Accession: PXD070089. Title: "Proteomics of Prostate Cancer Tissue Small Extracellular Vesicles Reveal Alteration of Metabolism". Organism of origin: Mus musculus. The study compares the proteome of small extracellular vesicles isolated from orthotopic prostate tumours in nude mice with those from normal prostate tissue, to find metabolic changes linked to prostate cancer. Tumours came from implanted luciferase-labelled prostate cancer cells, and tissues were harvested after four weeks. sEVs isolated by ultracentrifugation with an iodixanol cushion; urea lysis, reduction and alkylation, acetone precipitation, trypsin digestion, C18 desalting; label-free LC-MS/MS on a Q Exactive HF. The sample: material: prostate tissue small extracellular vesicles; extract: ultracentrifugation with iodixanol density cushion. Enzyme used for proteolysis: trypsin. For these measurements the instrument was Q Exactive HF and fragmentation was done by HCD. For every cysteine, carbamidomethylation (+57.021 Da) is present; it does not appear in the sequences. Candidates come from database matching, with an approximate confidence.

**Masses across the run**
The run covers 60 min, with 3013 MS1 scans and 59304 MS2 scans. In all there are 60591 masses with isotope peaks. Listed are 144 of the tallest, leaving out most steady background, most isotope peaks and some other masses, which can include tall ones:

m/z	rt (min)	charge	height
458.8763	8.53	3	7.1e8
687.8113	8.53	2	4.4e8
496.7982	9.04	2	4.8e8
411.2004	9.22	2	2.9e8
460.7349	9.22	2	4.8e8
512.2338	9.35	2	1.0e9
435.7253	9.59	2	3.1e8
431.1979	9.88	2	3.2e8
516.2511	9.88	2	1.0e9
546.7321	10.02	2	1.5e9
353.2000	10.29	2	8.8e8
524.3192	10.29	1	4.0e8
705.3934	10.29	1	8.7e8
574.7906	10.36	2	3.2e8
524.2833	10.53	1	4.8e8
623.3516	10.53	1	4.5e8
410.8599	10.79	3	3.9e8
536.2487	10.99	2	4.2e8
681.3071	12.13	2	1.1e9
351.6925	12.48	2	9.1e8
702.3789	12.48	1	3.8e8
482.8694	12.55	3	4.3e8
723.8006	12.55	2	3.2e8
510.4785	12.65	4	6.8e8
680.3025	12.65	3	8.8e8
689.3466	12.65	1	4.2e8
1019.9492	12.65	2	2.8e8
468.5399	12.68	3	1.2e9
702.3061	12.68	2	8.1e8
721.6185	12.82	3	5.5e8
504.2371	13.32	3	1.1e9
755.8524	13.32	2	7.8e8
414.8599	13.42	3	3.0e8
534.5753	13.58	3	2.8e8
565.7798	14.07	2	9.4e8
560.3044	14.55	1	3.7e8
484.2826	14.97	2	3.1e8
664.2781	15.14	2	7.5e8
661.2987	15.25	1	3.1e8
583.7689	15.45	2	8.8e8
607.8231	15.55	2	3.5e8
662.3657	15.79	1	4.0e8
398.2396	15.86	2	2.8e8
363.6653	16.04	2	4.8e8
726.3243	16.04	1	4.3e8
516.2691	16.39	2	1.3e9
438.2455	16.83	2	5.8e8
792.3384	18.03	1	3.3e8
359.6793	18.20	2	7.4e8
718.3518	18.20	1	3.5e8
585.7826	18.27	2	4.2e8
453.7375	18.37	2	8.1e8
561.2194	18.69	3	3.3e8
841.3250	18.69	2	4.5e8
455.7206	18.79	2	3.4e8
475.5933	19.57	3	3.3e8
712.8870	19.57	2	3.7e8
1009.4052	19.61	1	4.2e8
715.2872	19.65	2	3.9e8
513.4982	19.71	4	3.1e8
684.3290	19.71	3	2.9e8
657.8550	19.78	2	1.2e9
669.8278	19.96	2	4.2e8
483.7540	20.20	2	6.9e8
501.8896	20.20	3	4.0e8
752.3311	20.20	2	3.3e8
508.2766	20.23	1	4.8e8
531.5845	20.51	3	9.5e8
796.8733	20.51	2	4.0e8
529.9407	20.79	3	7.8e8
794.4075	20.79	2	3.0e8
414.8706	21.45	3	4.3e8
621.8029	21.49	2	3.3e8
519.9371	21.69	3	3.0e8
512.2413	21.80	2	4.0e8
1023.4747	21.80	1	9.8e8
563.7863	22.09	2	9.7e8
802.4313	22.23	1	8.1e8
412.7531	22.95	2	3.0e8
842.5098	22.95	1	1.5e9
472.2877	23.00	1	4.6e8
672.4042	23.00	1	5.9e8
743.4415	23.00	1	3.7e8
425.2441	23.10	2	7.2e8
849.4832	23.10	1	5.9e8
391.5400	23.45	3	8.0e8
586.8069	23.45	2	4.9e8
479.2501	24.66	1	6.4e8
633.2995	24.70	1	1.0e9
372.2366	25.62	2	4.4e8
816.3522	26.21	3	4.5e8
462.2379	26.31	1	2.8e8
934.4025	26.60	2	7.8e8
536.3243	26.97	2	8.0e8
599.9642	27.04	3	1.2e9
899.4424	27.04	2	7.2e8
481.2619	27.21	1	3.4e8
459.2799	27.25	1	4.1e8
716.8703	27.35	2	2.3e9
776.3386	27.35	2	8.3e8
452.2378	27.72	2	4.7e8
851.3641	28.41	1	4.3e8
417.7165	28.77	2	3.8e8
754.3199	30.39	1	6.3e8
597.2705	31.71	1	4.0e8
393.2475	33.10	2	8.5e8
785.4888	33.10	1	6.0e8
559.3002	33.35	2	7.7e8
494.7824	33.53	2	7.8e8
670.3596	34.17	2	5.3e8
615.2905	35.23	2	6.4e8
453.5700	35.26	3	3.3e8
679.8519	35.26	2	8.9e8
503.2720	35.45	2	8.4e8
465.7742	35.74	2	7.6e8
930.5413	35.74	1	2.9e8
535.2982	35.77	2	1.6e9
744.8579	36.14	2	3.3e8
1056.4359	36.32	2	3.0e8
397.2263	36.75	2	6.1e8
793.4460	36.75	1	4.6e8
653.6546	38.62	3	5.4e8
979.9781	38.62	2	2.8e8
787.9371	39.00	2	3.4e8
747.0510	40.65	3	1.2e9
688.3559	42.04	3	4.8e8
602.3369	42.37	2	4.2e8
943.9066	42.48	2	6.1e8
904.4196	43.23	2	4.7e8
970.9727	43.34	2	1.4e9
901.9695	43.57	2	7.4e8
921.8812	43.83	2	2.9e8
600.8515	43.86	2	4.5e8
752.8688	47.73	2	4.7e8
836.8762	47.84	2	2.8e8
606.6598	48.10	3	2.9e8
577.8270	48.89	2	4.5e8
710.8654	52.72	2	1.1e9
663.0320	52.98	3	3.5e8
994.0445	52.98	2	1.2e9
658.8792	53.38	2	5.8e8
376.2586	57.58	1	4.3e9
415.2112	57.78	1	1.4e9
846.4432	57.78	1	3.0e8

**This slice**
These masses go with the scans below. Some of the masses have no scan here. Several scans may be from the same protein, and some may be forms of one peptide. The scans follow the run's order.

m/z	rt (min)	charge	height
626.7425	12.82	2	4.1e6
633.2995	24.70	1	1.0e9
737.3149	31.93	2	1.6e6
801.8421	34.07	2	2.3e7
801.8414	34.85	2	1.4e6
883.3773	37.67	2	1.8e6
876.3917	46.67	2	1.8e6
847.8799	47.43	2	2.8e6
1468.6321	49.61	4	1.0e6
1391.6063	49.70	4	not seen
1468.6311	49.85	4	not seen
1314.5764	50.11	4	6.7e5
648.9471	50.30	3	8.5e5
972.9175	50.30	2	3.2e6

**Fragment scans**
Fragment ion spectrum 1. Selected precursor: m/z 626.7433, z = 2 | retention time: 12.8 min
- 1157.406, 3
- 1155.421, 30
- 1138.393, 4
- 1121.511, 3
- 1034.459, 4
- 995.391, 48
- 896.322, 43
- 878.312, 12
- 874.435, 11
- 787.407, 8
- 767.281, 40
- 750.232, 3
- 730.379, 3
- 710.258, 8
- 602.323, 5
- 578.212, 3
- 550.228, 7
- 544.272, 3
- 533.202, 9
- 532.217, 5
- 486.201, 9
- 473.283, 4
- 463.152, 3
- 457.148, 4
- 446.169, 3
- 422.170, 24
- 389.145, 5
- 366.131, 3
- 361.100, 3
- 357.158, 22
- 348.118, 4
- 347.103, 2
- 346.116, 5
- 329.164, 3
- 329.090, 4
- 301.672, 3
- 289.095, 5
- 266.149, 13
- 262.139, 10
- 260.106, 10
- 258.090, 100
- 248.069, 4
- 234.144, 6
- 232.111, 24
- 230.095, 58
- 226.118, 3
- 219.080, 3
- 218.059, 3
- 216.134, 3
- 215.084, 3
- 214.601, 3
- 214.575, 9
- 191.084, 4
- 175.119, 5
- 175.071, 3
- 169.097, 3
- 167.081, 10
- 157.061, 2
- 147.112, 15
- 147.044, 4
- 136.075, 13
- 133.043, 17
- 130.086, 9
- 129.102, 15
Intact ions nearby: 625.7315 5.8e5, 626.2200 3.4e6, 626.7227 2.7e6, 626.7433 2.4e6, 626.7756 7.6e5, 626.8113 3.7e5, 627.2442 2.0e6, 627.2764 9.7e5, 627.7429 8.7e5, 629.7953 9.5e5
Peak labels: 147.112 -> y1 +K; 262.139 -> y2 +D; 422.170 -> y3 +C; 550.228 -> y4 +Q; 710.258 -> y5 +C; 767.281 -> y6 +G; 896.322 -> y7 +E; 995.391 -> y8 +V; 1155.421 -> y9 +C; 578.212 -> y9^2+; 258.090 -> b2 +PC; 357.158 -> b3 +V; 486.201 -> b4 +E; 129.102 -> y1-18; 130.086 -> y1-17; 532.217 -> y4-18; 533.202 -> y4-17; 878.312 -> y7-18; 1138.393 -> y9-17; 230.095 -> a2; 329.164 -> a3; 218.059 -> int. GC; 232.111 -> int. CV-28; 260.106 -> int. CV; 289.095 -> int. CQ; 329.090 -> int. EGC-18; 346.116 -> int. GCQ; 347.103 -> int. EGC; 389.145 -> int. CVE; 446.169 -> int. CVEG; 133.043 -> imm(C(cam))
Best candidate: PCVEGCQCDK
Match probability: 99%

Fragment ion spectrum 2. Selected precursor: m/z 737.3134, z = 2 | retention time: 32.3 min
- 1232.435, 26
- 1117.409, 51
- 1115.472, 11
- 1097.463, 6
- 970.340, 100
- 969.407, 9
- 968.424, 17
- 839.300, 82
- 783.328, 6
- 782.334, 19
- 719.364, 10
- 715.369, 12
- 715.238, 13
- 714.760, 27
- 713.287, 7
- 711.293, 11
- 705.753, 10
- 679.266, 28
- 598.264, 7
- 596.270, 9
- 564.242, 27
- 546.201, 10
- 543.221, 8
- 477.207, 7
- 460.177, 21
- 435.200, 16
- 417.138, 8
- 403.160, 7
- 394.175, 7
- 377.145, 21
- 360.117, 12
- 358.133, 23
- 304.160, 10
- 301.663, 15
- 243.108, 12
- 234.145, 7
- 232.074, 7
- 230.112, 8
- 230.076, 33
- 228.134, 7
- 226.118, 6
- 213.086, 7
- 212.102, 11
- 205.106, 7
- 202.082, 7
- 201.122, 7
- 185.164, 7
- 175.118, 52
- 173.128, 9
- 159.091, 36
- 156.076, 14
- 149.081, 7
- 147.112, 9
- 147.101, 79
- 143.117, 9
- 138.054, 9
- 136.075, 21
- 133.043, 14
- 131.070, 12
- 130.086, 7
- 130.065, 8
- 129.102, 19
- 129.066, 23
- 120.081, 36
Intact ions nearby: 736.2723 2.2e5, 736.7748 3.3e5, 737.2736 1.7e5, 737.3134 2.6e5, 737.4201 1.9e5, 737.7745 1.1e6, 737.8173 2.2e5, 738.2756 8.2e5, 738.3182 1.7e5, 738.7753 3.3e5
Peak labels: 147.112 -> y1 +K; 234.145 -> y2 +S; 394.175 -> y3 +C; 596.270 -> y5 +TT; 711.293 -> y6 +D; 782.334 -> y7 +A; 968.424 -> y8 +W; 1115.472 -> y9 +F; 129.066 -> b2 +AG; 230.112 -> b3 +T; 129.102 -> y1-18; 130.086 -> y1-17; 377.145 -> y3-17; 477.207 -> y4-18; 1097.463 -> y9-18; 212.102 -> b3-18; 564.242 -> int. TEFW; 120.081 -> imm(F); 133.043 -> imm(C(cam)); 159.091 -> imm(W)
Best candidate: AGTEFWADTTCSK
Match probability: 90%

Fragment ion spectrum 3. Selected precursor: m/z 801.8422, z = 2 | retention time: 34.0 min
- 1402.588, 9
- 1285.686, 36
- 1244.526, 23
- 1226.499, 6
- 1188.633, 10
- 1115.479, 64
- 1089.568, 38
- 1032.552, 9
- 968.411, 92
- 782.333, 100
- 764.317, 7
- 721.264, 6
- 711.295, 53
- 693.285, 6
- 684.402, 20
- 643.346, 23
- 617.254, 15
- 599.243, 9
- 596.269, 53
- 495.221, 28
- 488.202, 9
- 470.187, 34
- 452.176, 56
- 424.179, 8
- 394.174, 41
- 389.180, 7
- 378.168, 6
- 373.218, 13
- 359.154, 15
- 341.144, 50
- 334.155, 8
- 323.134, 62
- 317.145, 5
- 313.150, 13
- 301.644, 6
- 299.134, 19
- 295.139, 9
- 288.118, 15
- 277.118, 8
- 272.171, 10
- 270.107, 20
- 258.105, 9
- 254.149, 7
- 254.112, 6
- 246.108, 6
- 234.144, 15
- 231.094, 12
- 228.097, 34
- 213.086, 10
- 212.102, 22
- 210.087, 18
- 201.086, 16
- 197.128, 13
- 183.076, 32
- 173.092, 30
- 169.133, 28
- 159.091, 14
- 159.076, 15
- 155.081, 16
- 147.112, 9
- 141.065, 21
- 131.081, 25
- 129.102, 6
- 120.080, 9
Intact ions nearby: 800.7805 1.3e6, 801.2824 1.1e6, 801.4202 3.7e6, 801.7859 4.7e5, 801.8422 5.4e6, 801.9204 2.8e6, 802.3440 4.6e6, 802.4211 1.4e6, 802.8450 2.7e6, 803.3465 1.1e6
Against scan 2, the neutral mass is about 129.06 Da heavier. The peaks in common include scan 2's y1, y2, y3, y5, y6, y7, y8 and y9.
Peak labels: 147.112 -> y1 +K; 234.144 -> y2 +S; 394.174 -> y3 +C; 495.221 -> y4 +T; 596.269 -> y5 +T; 711.295 -> y6 +D; 782.333 -> y7 +A; 968.411 -> y8 +W; 1115.479 -> y9 +F; 1244.526 -> y10 +E; 1402.588 -> y12 +GT; 201.086 -> b2 +EA; 258.105 -> b3 +G; 359.154 -> b4 +T; 488.202 -> b5 +E; 129.102 -> y1-18; 693.285 -> y6-18; 764.317 -> y7-18; 183.076 -> b2-18; 341.144 -> b4-18; 470.187 -> b5-18; 617.254 -> b6-18; 173.092 -> a2; 131.081 -> int. GT-28; 141.065 -> int. GT-18; 159.076 -> int. GT; 270.107 -> int. GTE-18; 277.118 -> int. EF; 288.118 -> int. GTE; 334.155 -> int. FW; 378.168 -> int. TEF; 120.080 -> imm(F); 159.091 -> imm(W)
Best candidate: EAGTEFWADTTCSK
Match probability: 99%

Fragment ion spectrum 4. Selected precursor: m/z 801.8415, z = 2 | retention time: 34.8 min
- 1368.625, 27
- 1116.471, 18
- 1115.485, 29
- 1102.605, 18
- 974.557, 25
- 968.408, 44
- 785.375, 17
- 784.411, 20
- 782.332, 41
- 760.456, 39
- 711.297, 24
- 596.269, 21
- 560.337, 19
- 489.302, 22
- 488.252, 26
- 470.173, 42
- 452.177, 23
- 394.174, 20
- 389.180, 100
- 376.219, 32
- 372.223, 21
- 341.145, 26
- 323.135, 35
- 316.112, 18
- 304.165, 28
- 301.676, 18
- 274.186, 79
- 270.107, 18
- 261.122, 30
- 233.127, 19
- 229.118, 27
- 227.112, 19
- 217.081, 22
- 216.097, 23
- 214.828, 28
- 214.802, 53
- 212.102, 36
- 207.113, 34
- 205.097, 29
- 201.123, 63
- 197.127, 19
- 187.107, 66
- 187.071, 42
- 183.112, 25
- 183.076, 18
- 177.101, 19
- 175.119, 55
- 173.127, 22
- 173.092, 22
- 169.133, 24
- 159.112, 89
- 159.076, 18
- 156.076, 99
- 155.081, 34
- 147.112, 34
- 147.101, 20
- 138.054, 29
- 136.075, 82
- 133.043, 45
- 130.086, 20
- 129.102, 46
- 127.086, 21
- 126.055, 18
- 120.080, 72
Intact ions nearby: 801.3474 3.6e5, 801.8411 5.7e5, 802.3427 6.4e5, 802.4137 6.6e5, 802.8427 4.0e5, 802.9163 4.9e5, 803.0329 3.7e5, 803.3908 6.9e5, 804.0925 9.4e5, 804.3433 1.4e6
Same precursor as scan 3. Shared peaks include that scan's y1, y3, y5, y6, y7, y8 and y9.
Peak labels: 147.112 -> y1 +K; 394.174 -> y3 +CS; 596.269 -> y5 +TT; 711.297 -> y6 +D; 782.332 -> y7 +A; 968.408 -> y8 +W; 1115.485 -> y9 +F; 129.102 -> y1-18; 130.086 -> y1-17; 183.076 -> b2-18; 341.145 -> b4-18; 173.092 -> a2; 120.080 -> imm(F); 133.043 -> imm(C(cam))
Best candidate: EAGTEFWADTTCSK
Match probability: 99%

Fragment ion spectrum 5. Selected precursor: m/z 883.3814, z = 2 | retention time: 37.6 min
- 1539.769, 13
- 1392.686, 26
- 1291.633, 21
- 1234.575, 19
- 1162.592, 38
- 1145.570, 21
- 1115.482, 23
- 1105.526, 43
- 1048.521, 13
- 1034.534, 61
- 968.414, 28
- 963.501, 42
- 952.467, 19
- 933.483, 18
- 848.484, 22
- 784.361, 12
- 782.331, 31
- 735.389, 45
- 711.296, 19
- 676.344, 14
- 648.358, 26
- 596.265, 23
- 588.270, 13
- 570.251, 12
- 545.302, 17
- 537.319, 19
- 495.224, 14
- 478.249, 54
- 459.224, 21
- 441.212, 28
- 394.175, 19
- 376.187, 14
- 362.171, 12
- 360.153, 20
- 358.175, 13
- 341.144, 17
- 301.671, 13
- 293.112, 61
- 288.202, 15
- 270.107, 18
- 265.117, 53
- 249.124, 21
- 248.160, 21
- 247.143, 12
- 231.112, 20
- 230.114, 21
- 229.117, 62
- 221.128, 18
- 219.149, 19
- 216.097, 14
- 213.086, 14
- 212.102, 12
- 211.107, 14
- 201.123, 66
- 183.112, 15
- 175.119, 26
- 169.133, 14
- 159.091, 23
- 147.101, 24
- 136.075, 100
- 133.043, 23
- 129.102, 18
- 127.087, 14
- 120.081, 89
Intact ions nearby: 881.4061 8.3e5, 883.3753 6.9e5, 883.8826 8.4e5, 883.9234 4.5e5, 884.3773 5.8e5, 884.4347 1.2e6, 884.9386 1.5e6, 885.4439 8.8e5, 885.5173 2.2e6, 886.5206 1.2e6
Against scan 3, this peptide measures about 163.08 Da heavier. Recurring here: that scan's y3, y4, y5, y6, y7, y8 and y9.
Peak labels: 394.175 -> y3 +CSK; 495.224 -> y4 +T; 596.265 -> y5 +T; 711.296 -> y6 +D; 782.331 -> y7 +A; 968.414 -> y8 +W; 1115.482 -> y9 +F; 293.112 -> b2 +YE; 129.102 -> y1-18; 265.117 -> a2; 212.102 -> int. AGT-18; 230.114 -> int. AGT; 120.081 -> imm(F); 133.043 -> imm(C(cam)); 136.075 -> imm(Y); 159.091 -> imm(W)
Best candidate: YEAGTEFWADTTCSK
Match probability: 90%

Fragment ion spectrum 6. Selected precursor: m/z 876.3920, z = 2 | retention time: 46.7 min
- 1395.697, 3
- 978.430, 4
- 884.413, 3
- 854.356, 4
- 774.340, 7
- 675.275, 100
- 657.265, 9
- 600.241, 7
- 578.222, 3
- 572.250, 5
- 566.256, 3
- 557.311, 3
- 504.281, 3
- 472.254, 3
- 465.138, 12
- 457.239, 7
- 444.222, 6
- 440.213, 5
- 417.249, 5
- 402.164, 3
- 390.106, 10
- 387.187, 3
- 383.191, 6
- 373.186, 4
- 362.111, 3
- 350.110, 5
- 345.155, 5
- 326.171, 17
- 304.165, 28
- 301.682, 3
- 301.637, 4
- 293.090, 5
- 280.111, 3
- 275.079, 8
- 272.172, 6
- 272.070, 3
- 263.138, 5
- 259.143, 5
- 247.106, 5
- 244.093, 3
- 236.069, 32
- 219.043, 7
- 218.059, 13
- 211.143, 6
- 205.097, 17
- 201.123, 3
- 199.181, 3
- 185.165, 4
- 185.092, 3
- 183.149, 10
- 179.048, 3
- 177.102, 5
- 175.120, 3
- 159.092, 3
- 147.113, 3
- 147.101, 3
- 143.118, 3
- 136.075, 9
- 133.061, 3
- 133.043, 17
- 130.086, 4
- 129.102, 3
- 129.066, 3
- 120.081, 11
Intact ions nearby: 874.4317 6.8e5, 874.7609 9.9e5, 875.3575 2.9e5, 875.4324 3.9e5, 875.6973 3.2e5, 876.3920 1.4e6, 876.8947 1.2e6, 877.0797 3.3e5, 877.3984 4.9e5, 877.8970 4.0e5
Peak labels: 236.069 -> y2 +CG; 293.090 -> y3 +G; 350.110 -> y4 +G; 465.138 -> y5 +D; 578.222 -> y6 +L; 675.275 -> y7 +P; 774.340 -> y8 +V; 205.097 -> b2 +GF; 304.165 -> b3 +V; 417.249 -> b4 +L; 504.281 -> b5 +S; 978.430 -> b9; 218.059 -> y2-18; 275.079 -> y3-18; 657.265 -> y7-18; 557.311 -> b6-18; 177.102 -> a2; 183.149 -> int. PL-28; 201.123 -> int. LS; 211.143 -> int. PL; 244.093 -> int. DQ; 326.171 -> int. PLD; 383.191 -> int. PLDG; 387.187 -> int. LSAD; 390.106 -> int. DGGC; 402.164 -> int. SADQ; 440.213 -> int. PLDGG; 600.241 -> int. PLDGGC; 120.081 -> imm(F); 133.043 -> imm(C(cam))
Best candidate: GFVLSADQCVPLDGGCG
Match probability: 99%

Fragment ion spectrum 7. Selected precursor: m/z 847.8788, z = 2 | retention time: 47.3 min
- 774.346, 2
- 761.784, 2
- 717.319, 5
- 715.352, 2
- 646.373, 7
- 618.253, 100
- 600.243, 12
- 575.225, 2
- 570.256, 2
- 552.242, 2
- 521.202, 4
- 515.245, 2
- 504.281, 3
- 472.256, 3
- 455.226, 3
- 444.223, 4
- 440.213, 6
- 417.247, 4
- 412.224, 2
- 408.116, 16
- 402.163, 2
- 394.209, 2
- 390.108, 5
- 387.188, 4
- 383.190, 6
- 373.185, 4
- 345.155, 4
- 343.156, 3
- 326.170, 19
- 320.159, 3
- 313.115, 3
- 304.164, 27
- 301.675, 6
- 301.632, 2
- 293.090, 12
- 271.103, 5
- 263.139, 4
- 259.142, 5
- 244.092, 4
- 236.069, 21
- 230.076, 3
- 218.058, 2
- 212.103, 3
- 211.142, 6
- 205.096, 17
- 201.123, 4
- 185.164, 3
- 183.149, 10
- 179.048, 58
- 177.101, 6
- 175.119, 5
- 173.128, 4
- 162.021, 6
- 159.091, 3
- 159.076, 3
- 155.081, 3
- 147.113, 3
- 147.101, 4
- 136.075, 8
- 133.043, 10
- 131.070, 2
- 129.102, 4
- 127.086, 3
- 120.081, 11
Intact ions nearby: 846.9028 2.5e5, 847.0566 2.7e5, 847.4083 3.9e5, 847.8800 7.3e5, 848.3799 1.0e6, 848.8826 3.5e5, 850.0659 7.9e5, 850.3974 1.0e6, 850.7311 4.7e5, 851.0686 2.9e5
Relative to scan 6, the neutral mass is about 57.03 Da lighter. Shared peaks include that scan's b2, b3, b4 and b5. Shifted by that mass: scan 6's y2 to 179.048 (y1 here), y3 to 236.069 (y2 here), y4 to 293.090 (y3 here), y5 to 408.116 (y4 here), y6 to 521.202 (y5 here).
Peak labels: 179.048 -> y1 +C; 236.069 -> y2 +G; 293.090 -> y3 +G; 408.116 -> y4 +D; 521.202 -> y5 +L; 618.253 -> y6 +P; 717.319 -> y7 +V; 205.096 -> b2 +GF; 304.164 -> b3 +V; 417.247 -> b4 +L; 504.281 -> b5 +S; 218.058 -> y2-18; 390.108 -> y4-18; 600.243 -> y6-18; 177.101 -> a2; 159.076 -> int. SA; 173.128 -> int. LS-28; 183.149 -> int. PL-28; 201.123 -> int. LS; 211.142 -> int. PL; 230.076 -> int. DGG; 244.092 -> int. DQ; 326.170 -> int. PLD; 383.190 -> int. PLDG; 387.188 -> int. LSAD; 402.163 -> int. SADQ; 440.213 -> int. PLDGG; 120.081 -> imm(F); 133.043 -> imm(C(cam))
Best candidate: GFVLSADQCVPLDGGC
Match probability: 99%

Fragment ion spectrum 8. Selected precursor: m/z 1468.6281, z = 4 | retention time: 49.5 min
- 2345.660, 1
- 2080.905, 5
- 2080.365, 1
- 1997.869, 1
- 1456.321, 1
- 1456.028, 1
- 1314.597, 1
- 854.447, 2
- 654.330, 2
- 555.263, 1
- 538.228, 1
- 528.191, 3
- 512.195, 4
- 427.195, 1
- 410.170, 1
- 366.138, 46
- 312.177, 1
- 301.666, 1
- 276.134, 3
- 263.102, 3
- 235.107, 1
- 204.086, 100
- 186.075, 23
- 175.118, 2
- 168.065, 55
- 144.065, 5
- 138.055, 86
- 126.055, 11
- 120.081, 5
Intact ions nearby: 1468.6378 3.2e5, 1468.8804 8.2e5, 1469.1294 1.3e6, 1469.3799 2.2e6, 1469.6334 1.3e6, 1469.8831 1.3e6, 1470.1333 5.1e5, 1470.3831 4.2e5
Peak labels: none
Best candidate: no peptide assigned

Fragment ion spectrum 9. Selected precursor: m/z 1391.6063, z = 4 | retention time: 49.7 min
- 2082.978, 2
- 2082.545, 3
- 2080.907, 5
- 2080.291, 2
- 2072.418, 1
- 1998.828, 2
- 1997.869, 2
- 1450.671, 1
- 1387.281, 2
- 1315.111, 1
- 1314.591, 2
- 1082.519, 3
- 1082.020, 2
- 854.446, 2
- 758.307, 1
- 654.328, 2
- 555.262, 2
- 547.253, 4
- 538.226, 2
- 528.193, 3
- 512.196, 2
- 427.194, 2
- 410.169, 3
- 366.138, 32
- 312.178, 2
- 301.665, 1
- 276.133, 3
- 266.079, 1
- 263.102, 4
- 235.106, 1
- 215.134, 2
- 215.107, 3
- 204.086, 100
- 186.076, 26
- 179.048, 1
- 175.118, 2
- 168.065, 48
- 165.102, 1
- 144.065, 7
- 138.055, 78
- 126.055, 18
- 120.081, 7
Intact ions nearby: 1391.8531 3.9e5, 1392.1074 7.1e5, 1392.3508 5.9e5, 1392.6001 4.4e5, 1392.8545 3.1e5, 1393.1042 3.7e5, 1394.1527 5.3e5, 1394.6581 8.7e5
Peak labels: none
Best candidate: unknown

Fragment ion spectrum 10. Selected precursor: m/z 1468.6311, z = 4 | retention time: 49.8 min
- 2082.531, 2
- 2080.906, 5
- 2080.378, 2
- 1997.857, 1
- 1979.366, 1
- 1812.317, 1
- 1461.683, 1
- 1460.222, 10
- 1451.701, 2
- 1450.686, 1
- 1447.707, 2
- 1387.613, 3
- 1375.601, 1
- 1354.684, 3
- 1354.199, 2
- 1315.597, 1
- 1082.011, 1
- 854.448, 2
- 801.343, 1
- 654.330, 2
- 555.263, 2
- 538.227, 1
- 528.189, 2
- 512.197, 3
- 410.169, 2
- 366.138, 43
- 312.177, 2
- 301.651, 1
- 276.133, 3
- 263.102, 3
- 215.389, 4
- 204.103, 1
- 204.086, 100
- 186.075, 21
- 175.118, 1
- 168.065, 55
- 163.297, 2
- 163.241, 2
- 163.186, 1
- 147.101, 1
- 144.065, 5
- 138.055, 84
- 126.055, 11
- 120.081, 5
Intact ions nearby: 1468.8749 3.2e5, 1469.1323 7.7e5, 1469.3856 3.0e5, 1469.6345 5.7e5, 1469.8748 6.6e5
Peak labels: none
Best candidate: none found

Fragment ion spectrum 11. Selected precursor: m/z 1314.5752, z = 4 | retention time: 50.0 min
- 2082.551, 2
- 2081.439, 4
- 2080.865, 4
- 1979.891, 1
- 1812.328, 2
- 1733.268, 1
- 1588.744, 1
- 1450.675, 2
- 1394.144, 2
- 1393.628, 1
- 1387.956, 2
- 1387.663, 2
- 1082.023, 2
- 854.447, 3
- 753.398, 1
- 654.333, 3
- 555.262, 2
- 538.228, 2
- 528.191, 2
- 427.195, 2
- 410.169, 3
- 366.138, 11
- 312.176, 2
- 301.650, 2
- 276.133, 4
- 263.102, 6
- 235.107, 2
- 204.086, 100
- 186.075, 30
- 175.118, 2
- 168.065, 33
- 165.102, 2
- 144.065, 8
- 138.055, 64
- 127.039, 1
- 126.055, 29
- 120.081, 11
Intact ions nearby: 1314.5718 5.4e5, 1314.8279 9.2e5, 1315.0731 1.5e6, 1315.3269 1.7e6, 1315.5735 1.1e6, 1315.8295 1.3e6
Peak labels: none
Best candidate: no reliable match

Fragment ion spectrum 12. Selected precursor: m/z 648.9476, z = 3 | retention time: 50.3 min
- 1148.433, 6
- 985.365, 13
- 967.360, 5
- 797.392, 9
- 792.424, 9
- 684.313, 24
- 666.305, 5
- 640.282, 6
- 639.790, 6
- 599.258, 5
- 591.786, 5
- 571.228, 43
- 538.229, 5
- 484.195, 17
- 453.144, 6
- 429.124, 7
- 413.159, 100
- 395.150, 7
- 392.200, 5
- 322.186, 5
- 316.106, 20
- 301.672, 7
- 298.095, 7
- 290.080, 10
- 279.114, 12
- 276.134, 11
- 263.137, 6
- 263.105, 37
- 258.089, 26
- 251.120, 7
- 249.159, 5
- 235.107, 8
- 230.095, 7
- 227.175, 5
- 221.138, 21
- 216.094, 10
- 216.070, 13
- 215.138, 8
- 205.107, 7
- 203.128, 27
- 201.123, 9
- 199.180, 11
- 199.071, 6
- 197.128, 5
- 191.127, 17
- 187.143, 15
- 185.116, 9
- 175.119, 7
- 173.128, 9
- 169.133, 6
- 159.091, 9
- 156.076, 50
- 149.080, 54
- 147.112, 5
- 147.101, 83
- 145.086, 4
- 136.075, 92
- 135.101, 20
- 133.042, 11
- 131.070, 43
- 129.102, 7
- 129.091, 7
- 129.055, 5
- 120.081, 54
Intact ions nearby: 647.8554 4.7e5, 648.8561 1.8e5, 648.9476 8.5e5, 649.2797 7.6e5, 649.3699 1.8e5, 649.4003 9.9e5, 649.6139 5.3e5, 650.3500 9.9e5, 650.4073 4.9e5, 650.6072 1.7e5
Peak labels: 156.076 -> y1 +H; 316.106 -> y2 +C; 413.159 -> y3 +P; 484.195 -> y4 +A; 571.228 -> y5 +S; 684.313 -> y6 +L; 797.392 -> y7 +L; 263.105 -> b2 +FD; 538.229 -> b4 +FQ; 985.365 -> b8; 1148.433 -> b9 +Y; 298.095 -> y2-18; 395.150 -> y3-18; 666.305 -> y6-18; 967.360 -> b8-18; 235.107 -> a2; 173.128 -> int. LS-28; 199.180 -> int. LL-28; 201.123 -> int. LS; 227.175 -> int. LL; 230.095 -> int. PC-28; 258.089 -> int. PC; 276.134 -> int. FQ; 290.080 -> int. CE; 453.144 -> int. CEY; 120.081 -> imm(F); 133.042 -> imm(C(cam)); 136.075 -> imm(Y)
Best candidate: FDFQGTCEYLLSAPCH
Match probability: 99%

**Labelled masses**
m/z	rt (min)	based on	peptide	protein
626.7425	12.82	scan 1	PCVEGCQCDK	Fcgbpl1
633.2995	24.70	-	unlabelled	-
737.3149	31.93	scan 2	AGTEFWADTTCSK	Fcgbpl1
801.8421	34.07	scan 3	EAGTEFWADTTCSK	Fcgbpl1
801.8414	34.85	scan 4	EAGTEFWADTTCSK	Fcgbpl1
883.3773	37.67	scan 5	YEAGTEFWADTTCSK	Fcgbpl1
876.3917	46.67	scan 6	GFVLSADQCVPLDGGCG	Fcgbpl1
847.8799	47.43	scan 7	GFVLSADQCVPLDGGC	Fcgbpl1
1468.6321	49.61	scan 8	unlabelled	-
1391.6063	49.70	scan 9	unlabelled	-
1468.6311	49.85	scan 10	unlabelled	-
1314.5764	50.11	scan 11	unlabelled	-
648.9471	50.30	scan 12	FDFQGTCEYLLSAPCH	Fcgbpl1
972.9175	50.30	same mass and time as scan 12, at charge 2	FDFQGTCEYLLSAPCH	Fcgbpl1

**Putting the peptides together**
- Scans 1, 2, 3, 4, 5, 6, 7 and 12: 7 peptides of Mucin-2 (Fcgbpl1, E9PVG8). These scans cover residues 1561-1587, 1595-1609 and 1667-1682 of its 2581 residues.